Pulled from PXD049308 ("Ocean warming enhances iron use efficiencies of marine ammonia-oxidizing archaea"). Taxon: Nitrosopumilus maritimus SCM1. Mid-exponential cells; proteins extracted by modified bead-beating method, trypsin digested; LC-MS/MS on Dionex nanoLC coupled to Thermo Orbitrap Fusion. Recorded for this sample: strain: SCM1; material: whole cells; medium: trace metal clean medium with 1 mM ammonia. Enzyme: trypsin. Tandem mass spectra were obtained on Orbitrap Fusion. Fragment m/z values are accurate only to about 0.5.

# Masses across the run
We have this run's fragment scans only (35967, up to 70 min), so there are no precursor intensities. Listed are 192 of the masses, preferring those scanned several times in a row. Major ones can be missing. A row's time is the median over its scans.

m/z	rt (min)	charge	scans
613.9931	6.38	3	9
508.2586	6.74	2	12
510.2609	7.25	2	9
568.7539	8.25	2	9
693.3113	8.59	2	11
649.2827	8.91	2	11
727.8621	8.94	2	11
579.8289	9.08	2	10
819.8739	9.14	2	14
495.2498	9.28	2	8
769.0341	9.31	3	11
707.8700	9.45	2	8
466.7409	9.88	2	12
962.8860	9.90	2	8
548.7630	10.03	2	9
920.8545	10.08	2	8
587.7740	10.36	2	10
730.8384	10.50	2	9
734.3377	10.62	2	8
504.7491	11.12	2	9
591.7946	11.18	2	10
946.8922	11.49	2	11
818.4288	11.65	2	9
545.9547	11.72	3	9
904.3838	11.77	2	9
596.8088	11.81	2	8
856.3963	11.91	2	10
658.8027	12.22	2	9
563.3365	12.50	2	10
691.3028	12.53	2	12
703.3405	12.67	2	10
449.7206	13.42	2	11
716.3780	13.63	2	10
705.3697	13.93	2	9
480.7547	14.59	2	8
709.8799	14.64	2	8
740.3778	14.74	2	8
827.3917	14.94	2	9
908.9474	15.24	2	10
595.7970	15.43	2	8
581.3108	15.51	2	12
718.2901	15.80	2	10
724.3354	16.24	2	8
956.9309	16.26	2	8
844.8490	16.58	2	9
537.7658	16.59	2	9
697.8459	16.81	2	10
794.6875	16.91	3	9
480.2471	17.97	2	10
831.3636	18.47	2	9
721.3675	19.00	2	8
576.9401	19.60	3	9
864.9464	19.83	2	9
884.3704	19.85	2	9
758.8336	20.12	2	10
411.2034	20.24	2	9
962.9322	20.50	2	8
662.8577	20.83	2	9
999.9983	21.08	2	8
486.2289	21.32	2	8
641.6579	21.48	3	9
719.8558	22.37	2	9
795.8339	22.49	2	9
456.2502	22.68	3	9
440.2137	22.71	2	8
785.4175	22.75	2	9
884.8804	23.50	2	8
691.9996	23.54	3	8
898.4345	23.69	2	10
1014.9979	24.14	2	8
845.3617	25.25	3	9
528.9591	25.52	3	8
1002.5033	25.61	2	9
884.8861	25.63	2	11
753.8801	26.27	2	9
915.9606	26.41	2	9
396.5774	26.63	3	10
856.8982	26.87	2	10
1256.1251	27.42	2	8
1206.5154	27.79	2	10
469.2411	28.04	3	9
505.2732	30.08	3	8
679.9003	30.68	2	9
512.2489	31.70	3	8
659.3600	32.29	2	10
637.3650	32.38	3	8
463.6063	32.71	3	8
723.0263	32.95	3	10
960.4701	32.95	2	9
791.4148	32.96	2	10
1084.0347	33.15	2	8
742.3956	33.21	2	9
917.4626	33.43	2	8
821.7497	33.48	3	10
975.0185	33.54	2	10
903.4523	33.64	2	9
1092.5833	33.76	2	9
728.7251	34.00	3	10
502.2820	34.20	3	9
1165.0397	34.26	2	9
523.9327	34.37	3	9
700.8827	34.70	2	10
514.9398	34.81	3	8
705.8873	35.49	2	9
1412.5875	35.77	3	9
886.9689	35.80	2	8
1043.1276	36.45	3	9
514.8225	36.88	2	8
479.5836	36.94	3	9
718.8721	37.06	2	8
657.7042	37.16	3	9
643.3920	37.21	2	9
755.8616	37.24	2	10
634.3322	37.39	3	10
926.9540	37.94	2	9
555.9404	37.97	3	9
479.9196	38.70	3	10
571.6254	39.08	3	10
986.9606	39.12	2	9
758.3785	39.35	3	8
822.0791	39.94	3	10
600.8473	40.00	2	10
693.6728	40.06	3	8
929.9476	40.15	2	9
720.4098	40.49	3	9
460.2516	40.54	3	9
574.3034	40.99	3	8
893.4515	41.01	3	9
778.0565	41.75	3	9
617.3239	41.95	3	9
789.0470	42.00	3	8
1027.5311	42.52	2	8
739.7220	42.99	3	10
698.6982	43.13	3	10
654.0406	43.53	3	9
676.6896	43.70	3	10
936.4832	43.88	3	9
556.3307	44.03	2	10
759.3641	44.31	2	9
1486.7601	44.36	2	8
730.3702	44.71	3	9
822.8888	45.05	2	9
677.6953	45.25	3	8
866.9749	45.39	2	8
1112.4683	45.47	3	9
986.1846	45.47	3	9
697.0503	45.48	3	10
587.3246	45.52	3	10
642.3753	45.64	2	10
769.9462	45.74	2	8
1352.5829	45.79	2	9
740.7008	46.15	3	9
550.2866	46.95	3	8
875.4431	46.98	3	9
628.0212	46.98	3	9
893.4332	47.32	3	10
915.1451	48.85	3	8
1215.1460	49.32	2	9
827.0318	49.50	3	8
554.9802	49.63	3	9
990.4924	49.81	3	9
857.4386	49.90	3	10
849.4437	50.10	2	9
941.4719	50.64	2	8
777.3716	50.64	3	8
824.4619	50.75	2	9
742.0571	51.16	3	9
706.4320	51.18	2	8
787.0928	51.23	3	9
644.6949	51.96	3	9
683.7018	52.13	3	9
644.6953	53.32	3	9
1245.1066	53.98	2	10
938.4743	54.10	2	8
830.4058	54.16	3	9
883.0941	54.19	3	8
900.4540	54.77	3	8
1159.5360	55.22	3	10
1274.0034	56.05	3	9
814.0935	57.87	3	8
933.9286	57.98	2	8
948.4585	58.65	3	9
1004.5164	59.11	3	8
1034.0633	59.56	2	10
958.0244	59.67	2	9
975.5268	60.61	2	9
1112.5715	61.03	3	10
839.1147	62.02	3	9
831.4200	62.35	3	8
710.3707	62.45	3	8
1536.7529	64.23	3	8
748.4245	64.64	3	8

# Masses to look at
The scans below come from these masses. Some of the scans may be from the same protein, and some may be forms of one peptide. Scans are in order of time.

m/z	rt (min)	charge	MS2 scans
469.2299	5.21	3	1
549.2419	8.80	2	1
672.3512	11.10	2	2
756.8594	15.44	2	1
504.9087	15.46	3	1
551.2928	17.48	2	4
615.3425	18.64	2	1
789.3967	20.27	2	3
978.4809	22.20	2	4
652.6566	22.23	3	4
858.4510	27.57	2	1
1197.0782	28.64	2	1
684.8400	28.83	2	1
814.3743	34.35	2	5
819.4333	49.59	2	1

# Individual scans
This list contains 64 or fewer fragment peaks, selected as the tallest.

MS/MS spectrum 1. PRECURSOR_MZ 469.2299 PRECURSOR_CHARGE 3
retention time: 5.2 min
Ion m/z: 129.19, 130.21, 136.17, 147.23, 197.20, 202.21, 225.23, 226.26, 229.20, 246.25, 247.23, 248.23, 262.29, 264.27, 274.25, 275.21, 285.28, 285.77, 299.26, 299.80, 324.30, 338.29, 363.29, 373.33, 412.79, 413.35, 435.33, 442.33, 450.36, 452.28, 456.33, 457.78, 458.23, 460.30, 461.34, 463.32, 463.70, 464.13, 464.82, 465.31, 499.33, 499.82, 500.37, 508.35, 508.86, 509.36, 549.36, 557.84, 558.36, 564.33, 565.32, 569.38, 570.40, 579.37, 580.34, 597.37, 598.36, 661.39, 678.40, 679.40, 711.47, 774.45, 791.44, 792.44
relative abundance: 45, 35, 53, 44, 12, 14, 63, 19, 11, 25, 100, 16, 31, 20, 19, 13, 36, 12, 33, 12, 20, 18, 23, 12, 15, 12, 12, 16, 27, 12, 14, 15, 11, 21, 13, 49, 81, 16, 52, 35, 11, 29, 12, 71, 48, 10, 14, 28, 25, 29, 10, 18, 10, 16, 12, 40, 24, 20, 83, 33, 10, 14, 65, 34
Peak assignments: 129.19 is y1-H2O+, 136.17 is immonium Y, 147.23 is y1+, 262.29 is y2+, 264.27 is a2+, 274.25 is b2-H2O+, 363.29 is y3+, 373.33 is b3-H2O+, 450.36 is y4+, 460.30 is b4-H2O+, 463.70 is precursor-H2O+++, 508.35 is y9++, 557.84 is y10++, 564.33 is y5+, 565.32 is y5+ isotope, 597.37 is b5-H2O+, 661.39 is y6-NH3+, 678.40 is y6+, 679.40 is y6+ isotope, 791.44 is y7+, 792.44 is y7+ isotope
Sequence: QYVSHINNSTDK
Assignment confidence: 0.99

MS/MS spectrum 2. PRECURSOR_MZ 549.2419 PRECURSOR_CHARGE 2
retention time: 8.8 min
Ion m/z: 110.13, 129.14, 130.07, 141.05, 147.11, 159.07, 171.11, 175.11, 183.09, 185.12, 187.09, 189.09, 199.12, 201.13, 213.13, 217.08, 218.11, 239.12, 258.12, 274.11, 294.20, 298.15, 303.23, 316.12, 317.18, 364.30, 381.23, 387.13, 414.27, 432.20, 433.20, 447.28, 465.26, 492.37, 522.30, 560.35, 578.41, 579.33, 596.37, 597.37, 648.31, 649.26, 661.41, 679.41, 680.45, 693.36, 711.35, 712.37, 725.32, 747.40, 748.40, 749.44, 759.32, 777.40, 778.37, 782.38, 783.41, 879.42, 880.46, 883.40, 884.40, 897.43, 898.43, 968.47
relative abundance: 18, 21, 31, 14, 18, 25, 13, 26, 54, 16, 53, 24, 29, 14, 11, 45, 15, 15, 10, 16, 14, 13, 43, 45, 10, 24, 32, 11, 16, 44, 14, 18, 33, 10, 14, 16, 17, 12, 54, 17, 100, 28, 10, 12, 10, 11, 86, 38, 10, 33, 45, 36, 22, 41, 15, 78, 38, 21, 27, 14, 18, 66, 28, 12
Peak assignments: 129.14 is y1-H2O+, 130.07 is b1+, 147.11 is y1+, 183.09 is b2-H2O+, 201.13 is b2+, 294.20 is y2+, 298.15 is b3-H2O+, 316.12 is b3+, 381.23 is y3+, 387.13 is b4+, 596.37 is y5+, 597.37 is y5+ isotope, 693.36 is y6-H2O+, 711.35 is y6+, 712.37 is y6+ isotope, 782.38 is y7+, 783.41 is y7+ isotope, 879.42 is y8-H2O+, 897.43 is y8+, 898.43 is y8+ isotope, 968.47 is y9+
Sequence: [Acetyl]-SADADSQSFK
Assignment confidence: 0.99

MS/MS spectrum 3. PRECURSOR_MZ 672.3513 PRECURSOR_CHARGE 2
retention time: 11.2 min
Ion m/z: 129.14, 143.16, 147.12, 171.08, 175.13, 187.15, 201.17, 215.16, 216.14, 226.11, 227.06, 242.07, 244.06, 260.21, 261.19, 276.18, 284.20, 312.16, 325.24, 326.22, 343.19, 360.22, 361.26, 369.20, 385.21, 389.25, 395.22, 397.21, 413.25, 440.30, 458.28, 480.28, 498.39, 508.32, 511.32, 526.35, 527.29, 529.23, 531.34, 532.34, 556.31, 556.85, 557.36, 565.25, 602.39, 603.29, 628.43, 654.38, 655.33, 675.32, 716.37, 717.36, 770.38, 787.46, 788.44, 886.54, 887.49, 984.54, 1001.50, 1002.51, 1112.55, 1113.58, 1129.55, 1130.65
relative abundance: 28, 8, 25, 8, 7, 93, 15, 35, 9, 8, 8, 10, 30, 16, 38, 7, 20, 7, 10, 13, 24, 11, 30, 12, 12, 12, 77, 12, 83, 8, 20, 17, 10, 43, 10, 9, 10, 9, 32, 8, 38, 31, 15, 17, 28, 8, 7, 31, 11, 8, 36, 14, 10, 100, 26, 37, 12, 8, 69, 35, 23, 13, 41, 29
Peak assignments: 129.14 is y1-H2O+, 147.12 is y1+, 187.15 is a2+, 215.16 is b2+, 244.06 is y2-NH3+, 261.19 is y2+, 325.24 is b3-H2O+, 326.22 is b3-NH3+, 343.19 is b3+, 360.22 is y3+, 440.30 is b4-H2O+, 458.28 is b4+, 529.23 is a5+, 531.34 is y5+, 532.34 is y5+ isotope, 557.36 is b5+, 565.25 is y11++, 602.39 is y6+, 603.29 is y6+ isotope, 628.43 is b6+, 716.37 is y7+, 717.36 is y7+ isotope, 770.38 is y8-NH3+, 787.46 is y8+, 788.44 is y8+ isotope, 886.54 is y9+, 887.49 is y9+ isotope, 1001.50 is y10+, 1002.51 is y10+ isotope, 1112.55 is y11-NH3+, 1113.58 is y11-NH3+ isotope, 1129.55 is y11+, 1130.65 is y11+ isotope
Sequence: TLQDVANAGNVNK
Assignment confidence: 0.99

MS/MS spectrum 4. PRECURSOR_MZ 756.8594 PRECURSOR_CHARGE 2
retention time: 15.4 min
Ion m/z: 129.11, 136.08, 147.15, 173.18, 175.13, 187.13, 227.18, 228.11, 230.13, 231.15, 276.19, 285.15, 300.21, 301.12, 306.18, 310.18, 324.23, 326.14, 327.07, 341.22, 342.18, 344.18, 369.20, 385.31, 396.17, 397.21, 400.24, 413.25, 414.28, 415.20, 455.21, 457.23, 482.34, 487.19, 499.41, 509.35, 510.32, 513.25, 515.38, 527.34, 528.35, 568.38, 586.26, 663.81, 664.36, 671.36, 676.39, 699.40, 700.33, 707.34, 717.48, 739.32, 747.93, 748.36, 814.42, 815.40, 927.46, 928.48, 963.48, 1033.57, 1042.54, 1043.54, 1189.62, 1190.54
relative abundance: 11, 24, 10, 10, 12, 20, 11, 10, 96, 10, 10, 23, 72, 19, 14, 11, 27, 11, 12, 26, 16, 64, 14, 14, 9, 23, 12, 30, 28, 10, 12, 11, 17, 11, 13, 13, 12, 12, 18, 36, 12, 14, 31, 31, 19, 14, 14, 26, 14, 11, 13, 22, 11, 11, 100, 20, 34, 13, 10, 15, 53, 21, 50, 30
Peak assignments: 175.13 is y1+, 187.13 is b2+, 306.18 is b3-H2O+, 324.23 is b3+, 515.38 is y4+, 568.38 is b5-H2O+, 586.26 is b5+, 663.81 is y11++, 671.36 is a6+, 699.40 is b6+, 707.34 is y12++, 717.48 is y6+, 747.93 is precursor-H2O++, 814.42 is y7+, 815.40 is y7+ isotope, 927.46 is y8+, 928.48 is y8+ isotope, 1042.54 is y9+, 1043.54 is y9+ isotope, 1189.62 is y10+, 1190.54 is y10+ isotope
Sequence: VSHFDIPSDNPER
Assignment confidence: 0.99

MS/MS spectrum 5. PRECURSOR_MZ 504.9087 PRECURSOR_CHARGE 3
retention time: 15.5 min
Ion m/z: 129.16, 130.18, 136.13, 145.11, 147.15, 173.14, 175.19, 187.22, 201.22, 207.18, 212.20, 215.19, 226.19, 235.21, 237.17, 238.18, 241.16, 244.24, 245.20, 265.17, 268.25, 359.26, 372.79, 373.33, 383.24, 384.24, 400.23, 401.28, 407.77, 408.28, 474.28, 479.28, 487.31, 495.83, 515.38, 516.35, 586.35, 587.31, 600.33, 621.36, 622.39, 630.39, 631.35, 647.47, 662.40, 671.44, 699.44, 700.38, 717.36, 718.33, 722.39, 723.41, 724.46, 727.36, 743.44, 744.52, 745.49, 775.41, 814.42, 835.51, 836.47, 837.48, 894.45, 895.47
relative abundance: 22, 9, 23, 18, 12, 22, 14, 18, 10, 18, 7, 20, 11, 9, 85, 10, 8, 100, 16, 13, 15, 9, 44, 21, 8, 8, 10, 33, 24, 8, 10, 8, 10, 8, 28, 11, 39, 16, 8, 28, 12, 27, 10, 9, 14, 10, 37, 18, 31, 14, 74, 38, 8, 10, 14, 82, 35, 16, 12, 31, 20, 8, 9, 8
Same neutral mass as scan 4, in a different charge state and at about the same time. Shared peaks include that scan's b2+, b5+, b6+, y1+, y4+, y6+ and y7+.
Peak assignments: 175.19 is y1+, 187.22 is b2+, 201.22 is y3++, 359.26 is y6++, 383.24 is y3-H2O+, 384.24 is y3-NH3+, 401.28 is y3+, 407.77 is y7++, 515.38 is y4+, 516.35 is y4+ isotope, 586.35 is b5+, 587.31 is b5+ isotope, 630.39 is y5+, 631.35 is y5+ isotope, 699.44 is b6+, 700.38 is b6+ isotope, 717.36 is y6+, 718.33 is y6+ isotope, 814.42 is y7+
Sequence: VSHFDIPSDNPER
Assignment confidence: 0.99

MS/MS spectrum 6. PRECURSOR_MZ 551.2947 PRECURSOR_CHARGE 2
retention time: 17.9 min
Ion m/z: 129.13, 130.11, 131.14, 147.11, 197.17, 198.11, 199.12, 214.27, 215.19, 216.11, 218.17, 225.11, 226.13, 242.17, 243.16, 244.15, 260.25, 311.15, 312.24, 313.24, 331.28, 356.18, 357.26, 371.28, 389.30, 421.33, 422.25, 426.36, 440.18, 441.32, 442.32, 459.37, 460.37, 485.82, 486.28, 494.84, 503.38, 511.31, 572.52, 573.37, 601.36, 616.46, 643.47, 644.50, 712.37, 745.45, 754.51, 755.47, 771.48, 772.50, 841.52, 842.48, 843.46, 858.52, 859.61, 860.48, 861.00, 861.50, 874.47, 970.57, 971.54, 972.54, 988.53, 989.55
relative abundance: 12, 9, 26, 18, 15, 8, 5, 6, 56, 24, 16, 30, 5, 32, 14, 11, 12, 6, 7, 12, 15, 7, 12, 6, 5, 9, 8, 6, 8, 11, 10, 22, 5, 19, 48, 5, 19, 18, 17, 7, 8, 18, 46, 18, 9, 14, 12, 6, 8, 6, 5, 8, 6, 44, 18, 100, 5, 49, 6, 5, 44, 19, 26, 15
Peak assignments: 129.13 is y1-H2O+, 147.11 is y1+, 214.27 is a2+, 225.11 is b2-NH3+, 242.17 is b2+, 260.25 is y2+, 357.26 is b3+, 371.28 is y3-H2O+, 389.30 is y3+, 486.28 is b4+, 494.84 is y8++, 503.38 is y4+, 616.46 is y5+, 745.45 is y6+, 860.48 is y7+, 970.57 is y8-H2O+, 971.54 is y8-NH3+, 972.54 is y8-NH3+ isotope, 988.53 is y8+, 989.55 is y8+ isotope
Sequence: IQDELNELK
Assignment confidence: 0.99

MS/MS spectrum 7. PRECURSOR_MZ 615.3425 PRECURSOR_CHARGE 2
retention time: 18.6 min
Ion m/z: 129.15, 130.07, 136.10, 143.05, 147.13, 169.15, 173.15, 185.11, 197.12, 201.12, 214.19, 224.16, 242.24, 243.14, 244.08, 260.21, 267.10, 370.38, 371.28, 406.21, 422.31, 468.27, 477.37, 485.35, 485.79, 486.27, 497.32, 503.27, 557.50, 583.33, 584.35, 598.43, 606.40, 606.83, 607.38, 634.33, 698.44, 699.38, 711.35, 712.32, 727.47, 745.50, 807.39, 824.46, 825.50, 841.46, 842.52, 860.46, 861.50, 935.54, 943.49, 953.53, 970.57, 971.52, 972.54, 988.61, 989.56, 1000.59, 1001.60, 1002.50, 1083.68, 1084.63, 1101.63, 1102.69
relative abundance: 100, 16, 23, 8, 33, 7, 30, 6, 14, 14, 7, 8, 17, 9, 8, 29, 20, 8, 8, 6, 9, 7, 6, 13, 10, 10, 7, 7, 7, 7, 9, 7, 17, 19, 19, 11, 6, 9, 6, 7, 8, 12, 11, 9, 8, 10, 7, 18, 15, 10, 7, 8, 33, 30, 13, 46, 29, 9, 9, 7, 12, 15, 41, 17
Compared with scan 6, this peptide measures about 128.10 Da heavier. Shared peaks include that scan's y1+, y2+, y4+, y6+, y7+ and y8+. Shifted by that mass: that scan's b2+ to 370.38 (b3+ here), b3+ to 485.35 (b4+ here).
Peak assignments: 129.15 is y1-H2O+, 147.13 is y1+, 214.19 is a2+, 224.16 is b2-H2O+, 242.24 is b2+, 260.21 is y2+, 370.38 is b3+, 371.28 is y3-H2O+, 468.27 is b4-NH3+, 485.35 is b4+, 485.79 is b8++ or y8-H2O++, 503.27 is y4+, 598.43 is y5-H2O+, 606.40 is precursor-H2O++, 727.47 is b6+, 745.50 is y6+, 824.46 is b7-NH3+, 841.46 is b7+, 860.46 is y7+, 953.53 is b8-NH3+, 970.57 is b8+, 988.61 is y8+, 989.56 is y8+ isotope, 1083.68 is b9+, 1084.63 is y9-NH3+, 1101.63 is y9+, 1102.69 is y9+ isotope
Sequence: KIQDELNELK
Assignment confidence: 0.99

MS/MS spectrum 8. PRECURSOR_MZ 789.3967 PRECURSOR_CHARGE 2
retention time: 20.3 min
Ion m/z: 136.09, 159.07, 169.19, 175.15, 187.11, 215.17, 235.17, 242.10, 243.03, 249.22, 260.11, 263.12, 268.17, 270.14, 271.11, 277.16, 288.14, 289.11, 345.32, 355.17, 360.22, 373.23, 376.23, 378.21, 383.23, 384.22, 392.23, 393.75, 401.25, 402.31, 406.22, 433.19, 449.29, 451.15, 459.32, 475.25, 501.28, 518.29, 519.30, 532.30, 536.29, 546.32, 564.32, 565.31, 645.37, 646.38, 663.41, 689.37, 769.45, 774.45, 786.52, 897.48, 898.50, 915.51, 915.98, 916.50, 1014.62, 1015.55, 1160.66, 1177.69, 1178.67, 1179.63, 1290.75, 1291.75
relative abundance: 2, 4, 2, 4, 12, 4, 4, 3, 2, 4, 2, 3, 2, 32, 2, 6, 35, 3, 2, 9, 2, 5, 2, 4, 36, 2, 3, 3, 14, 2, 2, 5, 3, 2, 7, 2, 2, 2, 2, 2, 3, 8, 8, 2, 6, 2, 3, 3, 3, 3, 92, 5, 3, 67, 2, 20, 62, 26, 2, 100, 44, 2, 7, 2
Peak assignments: 136.09 is immonium Y, 159.07 is a2+, 169.19 is b2-H2O+, 175.15 is y1+, 187.11 is b2+, 260.11 is a3+, 270.14 is b3-H2O+, 288.14 is b3+, 345.32 is y3+, 373.23 is a4+, 383.23 is b4-H2O+, 393.75 is y7++, 401.25 is b4+, 402.31 is b4+ isotope, 459.32 is y4+, 536.29 is a5+, 546.32 is b5-H2O+, 564.32 is b5+, 565.31 is b5+ isotope, 645.37 is b6-H2O+, 663.41 is b6+, 689.37 is y6+, 769.45 is y7-NH3+, 774.45 is b7-H2O+, 786.52 is y7+, 897.48 is y8-H2O+, 915.51 is y8+, 1014.62 is y9+, 1015.55 is y9+ isotope, 1177.69 is y10+, 1178.67 is y10+ isotope, 1290.75 is y11+, 1291.75 is y11+ isotope
Sequence: DATIYVEPTENAVR
Assignment confidence: 0.99

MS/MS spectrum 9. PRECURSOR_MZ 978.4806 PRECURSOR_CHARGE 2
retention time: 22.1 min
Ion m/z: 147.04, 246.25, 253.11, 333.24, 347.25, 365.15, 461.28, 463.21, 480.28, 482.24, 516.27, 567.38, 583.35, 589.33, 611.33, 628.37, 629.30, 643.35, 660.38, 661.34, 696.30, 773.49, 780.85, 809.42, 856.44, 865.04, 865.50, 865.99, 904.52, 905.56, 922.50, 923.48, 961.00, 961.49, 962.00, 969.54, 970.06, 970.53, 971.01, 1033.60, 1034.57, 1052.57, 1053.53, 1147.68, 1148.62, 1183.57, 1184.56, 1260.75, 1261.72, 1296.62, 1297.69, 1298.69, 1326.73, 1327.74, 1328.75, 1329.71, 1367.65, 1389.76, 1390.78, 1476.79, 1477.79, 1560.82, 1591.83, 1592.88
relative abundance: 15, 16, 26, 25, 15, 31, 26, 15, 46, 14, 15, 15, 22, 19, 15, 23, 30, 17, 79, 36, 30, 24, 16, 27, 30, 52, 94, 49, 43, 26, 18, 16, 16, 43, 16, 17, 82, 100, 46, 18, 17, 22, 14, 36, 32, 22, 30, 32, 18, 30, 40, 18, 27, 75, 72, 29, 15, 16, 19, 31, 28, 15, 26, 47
Peak assignments: 147.04 is y1+, 246.25 is y2+, 333.24 is y3+, 347.25 is b3-H2O+, 365.15 is b3+, 461.28 is y4+, 463.21 is b4-NH3+, 480.28 is b4+, 567.38 is b5+, 589.33 is y5+, 643.35 is y6-NH3+, 660.38 is y6+, 661.34 is y6+ isotope, 696.30 is b6+, 773.49 is y7+, 809.42 is b7+, 865.04 is y15++, 904.52 is y8+, 905.56 is y8+ isotope, 923.48 is b8+, 969.54 is precursor-H2O++, 1033.60 is y9+, 1052.57 is b9+, 1053.53 is b9+ isotope, 1147.68 is y10+, 1148.62 is y10+ isotope, 1183.57 is b10+, 1260.75 is y11+, 1261.72 is y11+ isotope, 1296.62 is b11+, 1367.65 is b12+, 1389.76 is y12+, 1476.79 is y13+, 1477.79 is y13+ isotope, 1591.83 is y14+
Sequence: LNHDSELNEMIAQQSVK
Assignment confidence: 0.99

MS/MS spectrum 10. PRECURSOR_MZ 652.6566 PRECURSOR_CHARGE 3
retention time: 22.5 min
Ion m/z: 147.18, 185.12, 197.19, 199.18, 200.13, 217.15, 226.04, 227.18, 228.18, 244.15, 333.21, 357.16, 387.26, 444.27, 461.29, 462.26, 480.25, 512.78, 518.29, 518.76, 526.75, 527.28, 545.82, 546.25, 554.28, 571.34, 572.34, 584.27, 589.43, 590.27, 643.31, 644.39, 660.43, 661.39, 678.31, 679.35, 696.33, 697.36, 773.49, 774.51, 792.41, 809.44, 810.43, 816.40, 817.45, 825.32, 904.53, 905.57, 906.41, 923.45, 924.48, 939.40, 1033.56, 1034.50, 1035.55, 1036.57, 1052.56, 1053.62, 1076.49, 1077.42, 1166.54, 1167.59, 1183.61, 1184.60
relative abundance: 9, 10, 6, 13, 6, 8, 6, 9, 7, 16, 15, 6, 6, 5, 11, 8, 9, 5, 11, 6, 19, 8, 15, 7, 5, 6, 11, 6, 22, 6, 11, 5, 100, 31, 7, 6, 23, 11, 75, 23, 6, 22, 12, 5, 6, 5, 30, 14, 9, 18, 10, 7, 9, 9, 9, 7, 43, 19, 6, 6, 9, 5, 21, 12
Same neutral mass as scan 9, in a different charge state and at about the same time. Shared peaks include that scan's y1+, y3+, y4+, y5+, y6+, y7+, y8+ and y9+.
Peak assignments: 147.18 is y1+, 333.21 is y3+, 387.26 is y7++, 461.29 is y4+, 480.25 is b4+, 526.75 is b9++, 571.34 is y5-H2O+, 572.34 is y5-NH3+, 589.43 is y5+, 590.27 is y5+ isotope, 643.31 is y6-NH3+, 644.39 is y6-NH3+ isotope, 660.43 is y6+, 661.39 is y6+ isotope, 678.31 is b6-H2O+, 696.33 is b6+, 697.36 is b6+ isotope, 773.49 is y7+, 774.51 is y7+ isotope, 792.41 is b7-NH3+, 809.44 is b7+, 810.43 is b7+ isotope, 904.53 is y8+, 923.45 is b8+, 924.48 is b8+ isotope, 1033.56 is y9+, 1052.56 is b9+, 1053.62 is b9+ isotope, 1166.54 is b10-NH3+, 1167.59 is b10-NH3+ isotope, 1183.61 is b10+, 1184.60 is b10+ isotope
Sequence: LNHDSELNEMIAQQSVK
Assignment confidence: 0.99

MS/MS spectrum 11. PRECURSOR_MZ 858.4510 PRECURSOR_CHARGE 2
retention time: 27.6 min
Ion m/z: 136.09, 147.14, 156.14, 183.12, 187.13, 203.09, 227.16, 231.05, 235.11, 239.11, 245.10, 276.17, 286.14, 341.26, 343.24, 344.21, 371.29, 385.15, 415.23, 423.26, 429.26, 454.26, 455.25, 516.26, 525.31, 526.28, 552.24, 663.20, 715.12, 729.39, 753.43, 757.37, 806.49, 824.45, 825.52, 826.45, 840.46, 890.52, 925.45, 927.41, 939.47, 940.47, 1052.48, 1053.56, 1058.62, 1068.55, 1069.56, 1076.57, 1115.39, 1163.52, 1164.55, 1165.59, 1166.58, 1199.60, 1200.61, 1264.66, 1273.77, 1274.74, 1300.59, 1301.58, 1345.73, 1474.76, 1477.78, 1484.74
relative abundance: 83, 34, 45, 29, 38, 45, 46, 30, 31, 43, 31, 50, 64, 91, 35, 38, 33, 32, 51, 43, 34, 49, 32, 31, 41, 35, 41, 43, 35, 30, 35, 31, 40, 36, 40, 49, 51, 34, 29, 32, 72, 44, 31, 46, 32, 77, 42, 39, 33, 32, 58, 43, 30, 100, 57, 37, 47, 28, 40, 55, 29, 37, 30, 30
Peak assignments: 136.09 is immonium Y, 147.14 is y1+, 276.17 is y2+, 343.24 is a3+, 371.29 is b3+, 423.26 is y3+, 826.45 is b6+, 890.52 is y8+, 1053.56 is y9+, 1345.73 is y11+, 1474.76 is y12+
Sequence: IKEEYYGTPIVFEK
Assignment confidence: 0.99

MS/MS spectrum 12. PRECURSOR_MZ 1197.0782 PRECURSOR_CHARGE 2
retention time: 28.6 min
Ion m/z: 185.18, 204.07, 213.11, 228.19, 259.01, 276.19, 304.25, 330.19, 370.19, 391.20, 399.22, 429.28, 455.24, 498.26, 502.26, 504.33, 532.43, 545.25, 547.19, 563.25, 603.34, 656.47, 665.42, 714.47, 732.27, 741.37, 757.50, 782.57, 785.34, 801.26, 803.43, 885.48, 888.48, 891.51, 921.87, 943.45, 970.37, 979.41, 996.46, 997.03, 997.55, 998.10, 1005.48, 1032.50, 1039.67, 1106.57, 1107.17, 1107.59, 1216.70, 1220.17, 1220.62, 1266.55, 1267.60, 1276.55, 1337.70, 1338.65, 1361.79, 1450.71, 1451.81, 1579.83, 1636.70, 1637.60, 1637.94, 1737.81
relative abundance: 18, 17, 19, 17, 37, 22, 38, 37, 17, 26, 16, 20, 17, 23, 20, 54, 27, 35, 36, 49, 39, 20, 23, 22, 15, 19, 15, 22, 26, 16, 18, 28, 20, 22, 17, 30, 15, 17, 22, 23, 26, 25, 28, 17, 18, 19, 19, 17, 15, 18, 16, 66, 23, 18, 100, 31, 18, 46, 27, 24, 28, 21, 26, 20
Peak assignments: 185.18 is a2+, 213.11 is b2+, 304.25 is y2+, 391.20 is y3+, 429.28 is b4+, 504.33 is y4+, 603.34 is y5+, 656.47 is b6+, 714.47 is y7-NH3+, 757.50 is b7+, 891.51 is y8+, 943.45 is b9+, 1005.48 is y9+, 1039.67 is b10-NH3+, 1106.57 is y10+, 1266.55 is y11+, 1267.60 is y11+ isotope, 1337.70 is y12+, 1338.65 is y12+ isotope, 1450.71 is y13+, 1451.81 is y13+ isotope, 1579.83 is y14+, 1636.70 is y15+, 1637.60 is y15+ isotope, 1737.81 is y16+
Sequence: IVTDLNTGEIAC[Carbamidomethyl]TNC[Carbamidomethyl]GAVLSER
Assignment confidence: 0.99

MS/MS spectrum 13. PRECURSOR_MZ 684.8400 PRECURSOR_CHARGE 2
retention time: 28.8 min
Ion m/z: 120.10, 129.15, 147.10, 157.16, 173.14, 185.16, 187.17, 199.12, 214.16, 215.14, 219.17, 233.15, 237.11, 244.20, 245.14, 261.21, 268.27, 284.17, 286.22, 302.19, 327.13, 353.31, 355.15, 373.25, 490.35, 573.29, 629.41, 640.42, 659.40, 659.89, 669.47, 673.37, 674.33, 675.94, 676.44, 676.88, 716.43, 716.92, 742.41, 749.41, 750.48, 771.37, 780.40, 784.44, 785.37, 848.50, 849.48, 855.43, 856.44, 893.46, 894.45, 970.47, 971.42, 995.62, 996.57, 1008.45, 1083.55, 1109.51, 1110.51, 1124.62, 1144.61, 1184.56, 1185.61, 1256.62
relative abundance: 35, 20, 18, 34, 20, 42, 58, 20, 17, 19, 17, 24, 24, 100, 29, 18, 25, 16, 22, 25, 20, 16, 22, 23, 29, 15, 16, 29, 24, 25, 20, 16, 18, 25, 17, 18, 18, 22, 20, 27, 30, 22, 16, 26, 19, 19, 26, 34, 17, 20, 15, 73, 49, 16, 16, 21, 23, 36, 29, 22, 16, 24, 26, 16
Peak assignments: 120.10 is immonium F, 129.15 is y1-H2O+, 147.10 is y1+, 157.16 is a2+, 185.16 is b2+, 244.20 is y2+, 268.27 is b3-H2O+, 286.22 is b3+, 675.94 is precursor-H2O++, 784.44 is y6+, 855.43 is y7+, 856.44 is y7+ isotope, 970.47 is y8+, 971.42 is y8+ isotope, 1083.55 is y9+, 1184.56 is y10+
Sequence: LATIDAFYDDPK
Assignment confidence: 0.99

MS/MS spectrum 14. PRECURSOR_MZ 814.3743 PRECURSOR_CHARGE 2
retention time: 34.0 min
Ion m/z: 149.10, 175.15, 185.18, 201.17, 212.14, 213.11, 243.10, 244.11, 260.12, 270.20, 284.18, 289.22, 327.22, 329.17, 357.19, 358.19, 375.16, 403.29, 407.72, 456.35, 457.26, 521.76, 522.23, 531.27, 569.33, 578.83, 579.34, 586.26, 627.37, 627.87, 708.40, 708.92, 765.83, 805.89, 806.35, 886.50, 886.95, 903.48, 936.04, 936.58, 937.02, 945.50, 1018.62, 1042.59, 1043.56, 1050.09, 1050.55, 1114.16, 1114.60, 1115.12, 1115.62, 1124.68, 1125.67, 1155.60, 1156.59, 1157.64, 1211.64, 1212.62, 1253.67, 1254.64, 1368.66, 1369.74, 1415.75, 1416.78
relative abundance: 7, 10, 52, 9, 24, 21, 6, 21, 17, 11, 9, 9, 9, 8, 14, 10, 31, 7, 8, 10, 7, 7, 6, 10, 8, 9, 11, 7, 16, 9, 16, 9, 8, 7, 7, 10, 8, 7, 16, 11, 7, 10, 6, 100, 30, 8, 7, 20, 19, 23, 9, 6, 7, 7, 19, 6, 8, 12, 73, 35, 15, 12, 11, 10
Peak assignments: 175.15 is y1+, 243.10 is b2-NH3+, 260.12 is b2+, 357.19 is b3-H2O+, 375.16 is b3+, 403.29 is y3+, 407.72 is y7++, 456.35 is y4-H2O+, 521.76 is y9++, 531.27 is y5+, 569.33 is b5-NH3+, 578.83 is y10++, 586.26 is b5+, 627.37 is y11++, 945.50 is y8+, 1042.59 is y9+, 1043.56 is y9+ isotope, 1156.59 is y10+, 1157.64 is y10+ isotope, 1253.67 is y11+, 1254.64 is y11+ isotope, 1368.66 is y12+, 1369.74 is y12+ isotope
Sequence: MQDPNPMPWGALDR
Assignment confidence: 0.99

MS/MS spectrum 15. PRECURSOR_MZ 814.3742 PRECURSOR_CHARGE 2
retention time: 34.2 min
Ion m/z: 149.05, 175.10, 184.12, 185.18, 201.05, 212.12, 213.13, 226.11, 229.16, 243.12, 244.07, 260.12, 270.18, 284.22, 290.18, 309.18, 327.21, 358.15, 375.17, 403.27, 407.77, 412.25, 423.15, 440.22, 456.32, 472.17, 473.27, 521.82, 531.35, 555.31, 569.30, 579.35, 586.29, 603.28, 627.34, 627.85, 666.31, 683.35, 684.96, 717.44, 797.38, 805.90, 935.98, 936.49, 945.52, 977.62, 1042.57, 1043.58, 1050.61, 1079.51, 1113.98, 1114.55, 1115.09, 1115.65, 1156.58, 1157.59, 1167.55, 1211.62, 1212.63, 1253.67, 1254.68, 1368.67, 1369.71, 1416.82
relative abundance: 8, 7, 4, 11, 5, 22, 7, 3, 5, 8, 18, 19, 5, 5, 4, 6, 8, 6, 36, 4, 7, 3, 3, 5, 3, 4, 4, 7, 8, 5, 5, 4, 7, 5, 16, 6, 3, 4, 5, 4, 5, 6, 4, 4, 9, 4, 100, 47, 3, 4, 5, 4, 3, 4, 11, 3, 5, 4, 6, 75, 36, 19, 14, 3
Same precursor as scan 14 and at about the same time. Recurring here: scan 14's y7++, y8+, y9+, y9++, y10+, y11+, y11++ and y12+.
Peak assignments: 175.10 is y1+, 243.12 is b2-NH3+, 260.12 is b2+, 290.18 is y2+, 358.15 is b3-NH3+, 375.17 is b3+, 403.27 is y3+, 407.77 is y7++, 456.32 is y4-H2O+, 472.17 is b4+, 521.82 is y9++, 531.35 is y5+, 569.30 is b5-NH3+, 586.29 is b5+, 627.34 is y11++, 666.31 is b6-NH3+, 683.35 is b6+, 684.96 is y12++, 717.44 is y6+, 945.52 is y8+, 1042.57 is y9+, 1043.58 is y9+ isotope, 1079.51 is b9-H2O+, 1156.58 is y10+, 1157.59 is y10+ isotope, 1253.67 is y11+, 1254.68 is y11+ isotope, 1368.67 is y12+, 1369.71 is y12+ isotope
Sequence: MQDPNPMPWGALDR
Assignment confidence: 0.99

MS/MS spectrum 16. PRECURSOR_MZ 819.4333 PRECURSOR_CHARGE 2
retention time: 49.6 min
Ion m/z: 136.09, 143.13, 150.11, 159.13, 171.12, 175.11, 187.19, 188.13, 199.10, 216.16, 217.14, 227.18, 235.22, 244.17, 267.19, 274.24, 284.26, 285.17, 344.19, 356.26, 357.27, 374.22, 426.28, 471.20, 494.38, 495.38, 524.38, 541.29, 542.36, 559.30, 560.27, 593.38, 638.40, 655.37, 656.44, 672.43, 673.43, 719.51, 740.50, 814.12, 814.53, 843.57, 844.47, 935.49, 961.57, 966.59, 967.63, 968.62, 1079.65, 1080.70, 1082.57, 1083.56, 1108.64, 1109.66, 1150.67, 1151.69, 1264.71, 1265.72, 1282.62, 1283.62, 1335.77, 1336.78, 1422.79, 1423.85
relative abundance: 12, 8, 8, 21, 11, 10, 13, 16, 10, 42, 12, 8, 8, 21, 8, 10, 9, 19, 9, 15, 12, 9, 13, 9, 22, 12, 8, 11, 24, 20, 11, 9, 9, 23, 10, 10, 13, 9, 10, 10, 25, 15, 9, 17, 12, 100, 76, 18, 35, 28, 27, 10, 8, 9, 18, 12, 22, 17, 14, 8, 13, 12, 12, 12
Peak assignments: 188.13 is a2+, 199.10 is b2-NH3+, 216.16 is b2+, 285.17 is b3-H2O+, 356.26 is b4-H2O+, 374.22 is b4+, 471.20 is b5-NH3+, 494.38 is y4+, 541.29 is b6-H2O+, 542.36 is b6-NH3+, 559.30 is b6+, 593.38 is y5+, 655.37 is b7-NH3+, 656.44 is b7-NH3+ isotope, 672.43 is b7+, 740.50 is y6+, 966.59 is y8+, 967.63 is y8+ isotope, 1079.65 is y9+, 1080.70 is y9+ isotope, 1150.67 is y10+, 1151.69 is y10+ isotope, 1264.71 is y11+, 1265.72 is y11+ isotope, 1335.77 is y12+, 1336.78 is y12+ isotope, 1422.79 is y13+, 1423.85 is y13+ isotope
Sequence: NTSANALPEFVSLFK
Assignment confidence: 0.99

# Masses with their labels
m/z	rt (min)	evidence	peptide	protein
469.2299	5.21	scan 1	QYVSHINNSTDK	UDP-N-acetylglucosamine 2-epimerase domain-containing protein (A9A1R8)
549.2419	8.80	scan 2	[Acetyl]-SADADSQSFK	Uncharacterized protein (A9A263)
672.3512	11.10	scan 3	TLQDVANAGNVNK	Transcription factor TFIIB cyclin-related (A9A3E3)
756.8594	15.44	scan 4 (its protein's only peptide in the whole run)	VSHFDIPSDNPER	Glyoxalase (A9A301) (rests on one peptide)
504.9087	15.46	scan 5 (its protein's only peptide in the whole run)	VSHFDIPSDNPER	Glyoxalase (A9A301) (rests on one peptide)
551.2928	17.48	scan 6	IQDELNELK	Uncharacterized protein (A9A263)
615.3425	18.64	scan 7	KIQDELNELK	Uncharacterized protein (A9A263)
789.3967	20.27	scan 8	DATIYVEPTENAVR	Uncharacterized protein (A9A3K5)
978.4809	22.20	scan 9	LNHDSELNEMIAQQSVK	Uncharacterized protein (A9A3K5)
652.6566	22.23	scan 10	LNHDSELNEMIAQQSVK	Uncharacterized protein (A9A3K5)
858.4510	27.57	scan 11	IKEEYYGTPIVFEK	UDP-N-acetylglucosamine 2-epimerase domain-containing protein (A9A1R8)
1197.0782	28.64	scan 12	IVTDLNTGEIAC[Carbamidomethyl]TNC[Carbamidomethyl]GAVLSER	Transcription factor TFIIB cyclin-related (A9A3E3)
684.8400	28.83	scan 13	LATIDAFYDDPK	cobB
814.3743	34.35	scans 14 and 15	MQDPNPMPWGALDR	Uncharacterized protein (A9A3K5)
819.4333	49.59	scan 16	NTSANALPEFVSLFK	cobB

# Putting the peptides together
- Scans 1 and 11: 2 peptides of UDP-N-acetylglucosamine 2-epimerase domain-containing protein (Nmar_0139, A9A1R8). These scans cover residues 535-548 and 586-597 of its 605 residues.
- Scans 2, 6 and 7: 3 peptides of Uncharacterized protein (Nmar_0580, A9A263). These scans cover residues 2-11 and 20-29 of its 102 residues.
- Scans 3 and 12: 2 peptides of Transcription factor TFIIB cyclin-related (Nmar_0979, A9A3E3). These scans cover residues 16-37 and 177-189 of its 303 residues.
- Scans 8, 9, 10, 14 and 15: 3 peptides of Uncharacterized protein (Nmar_1041, A9A3K5). These scans cover residues 1-14 and 64-94 of its 125 residues.
- Scans 13 and 16: 2 peptides of NAD-dependent protein deacylase (cobB, A9A3X3). These scans cover residues 49-60 and 226-240 of its 242 residues.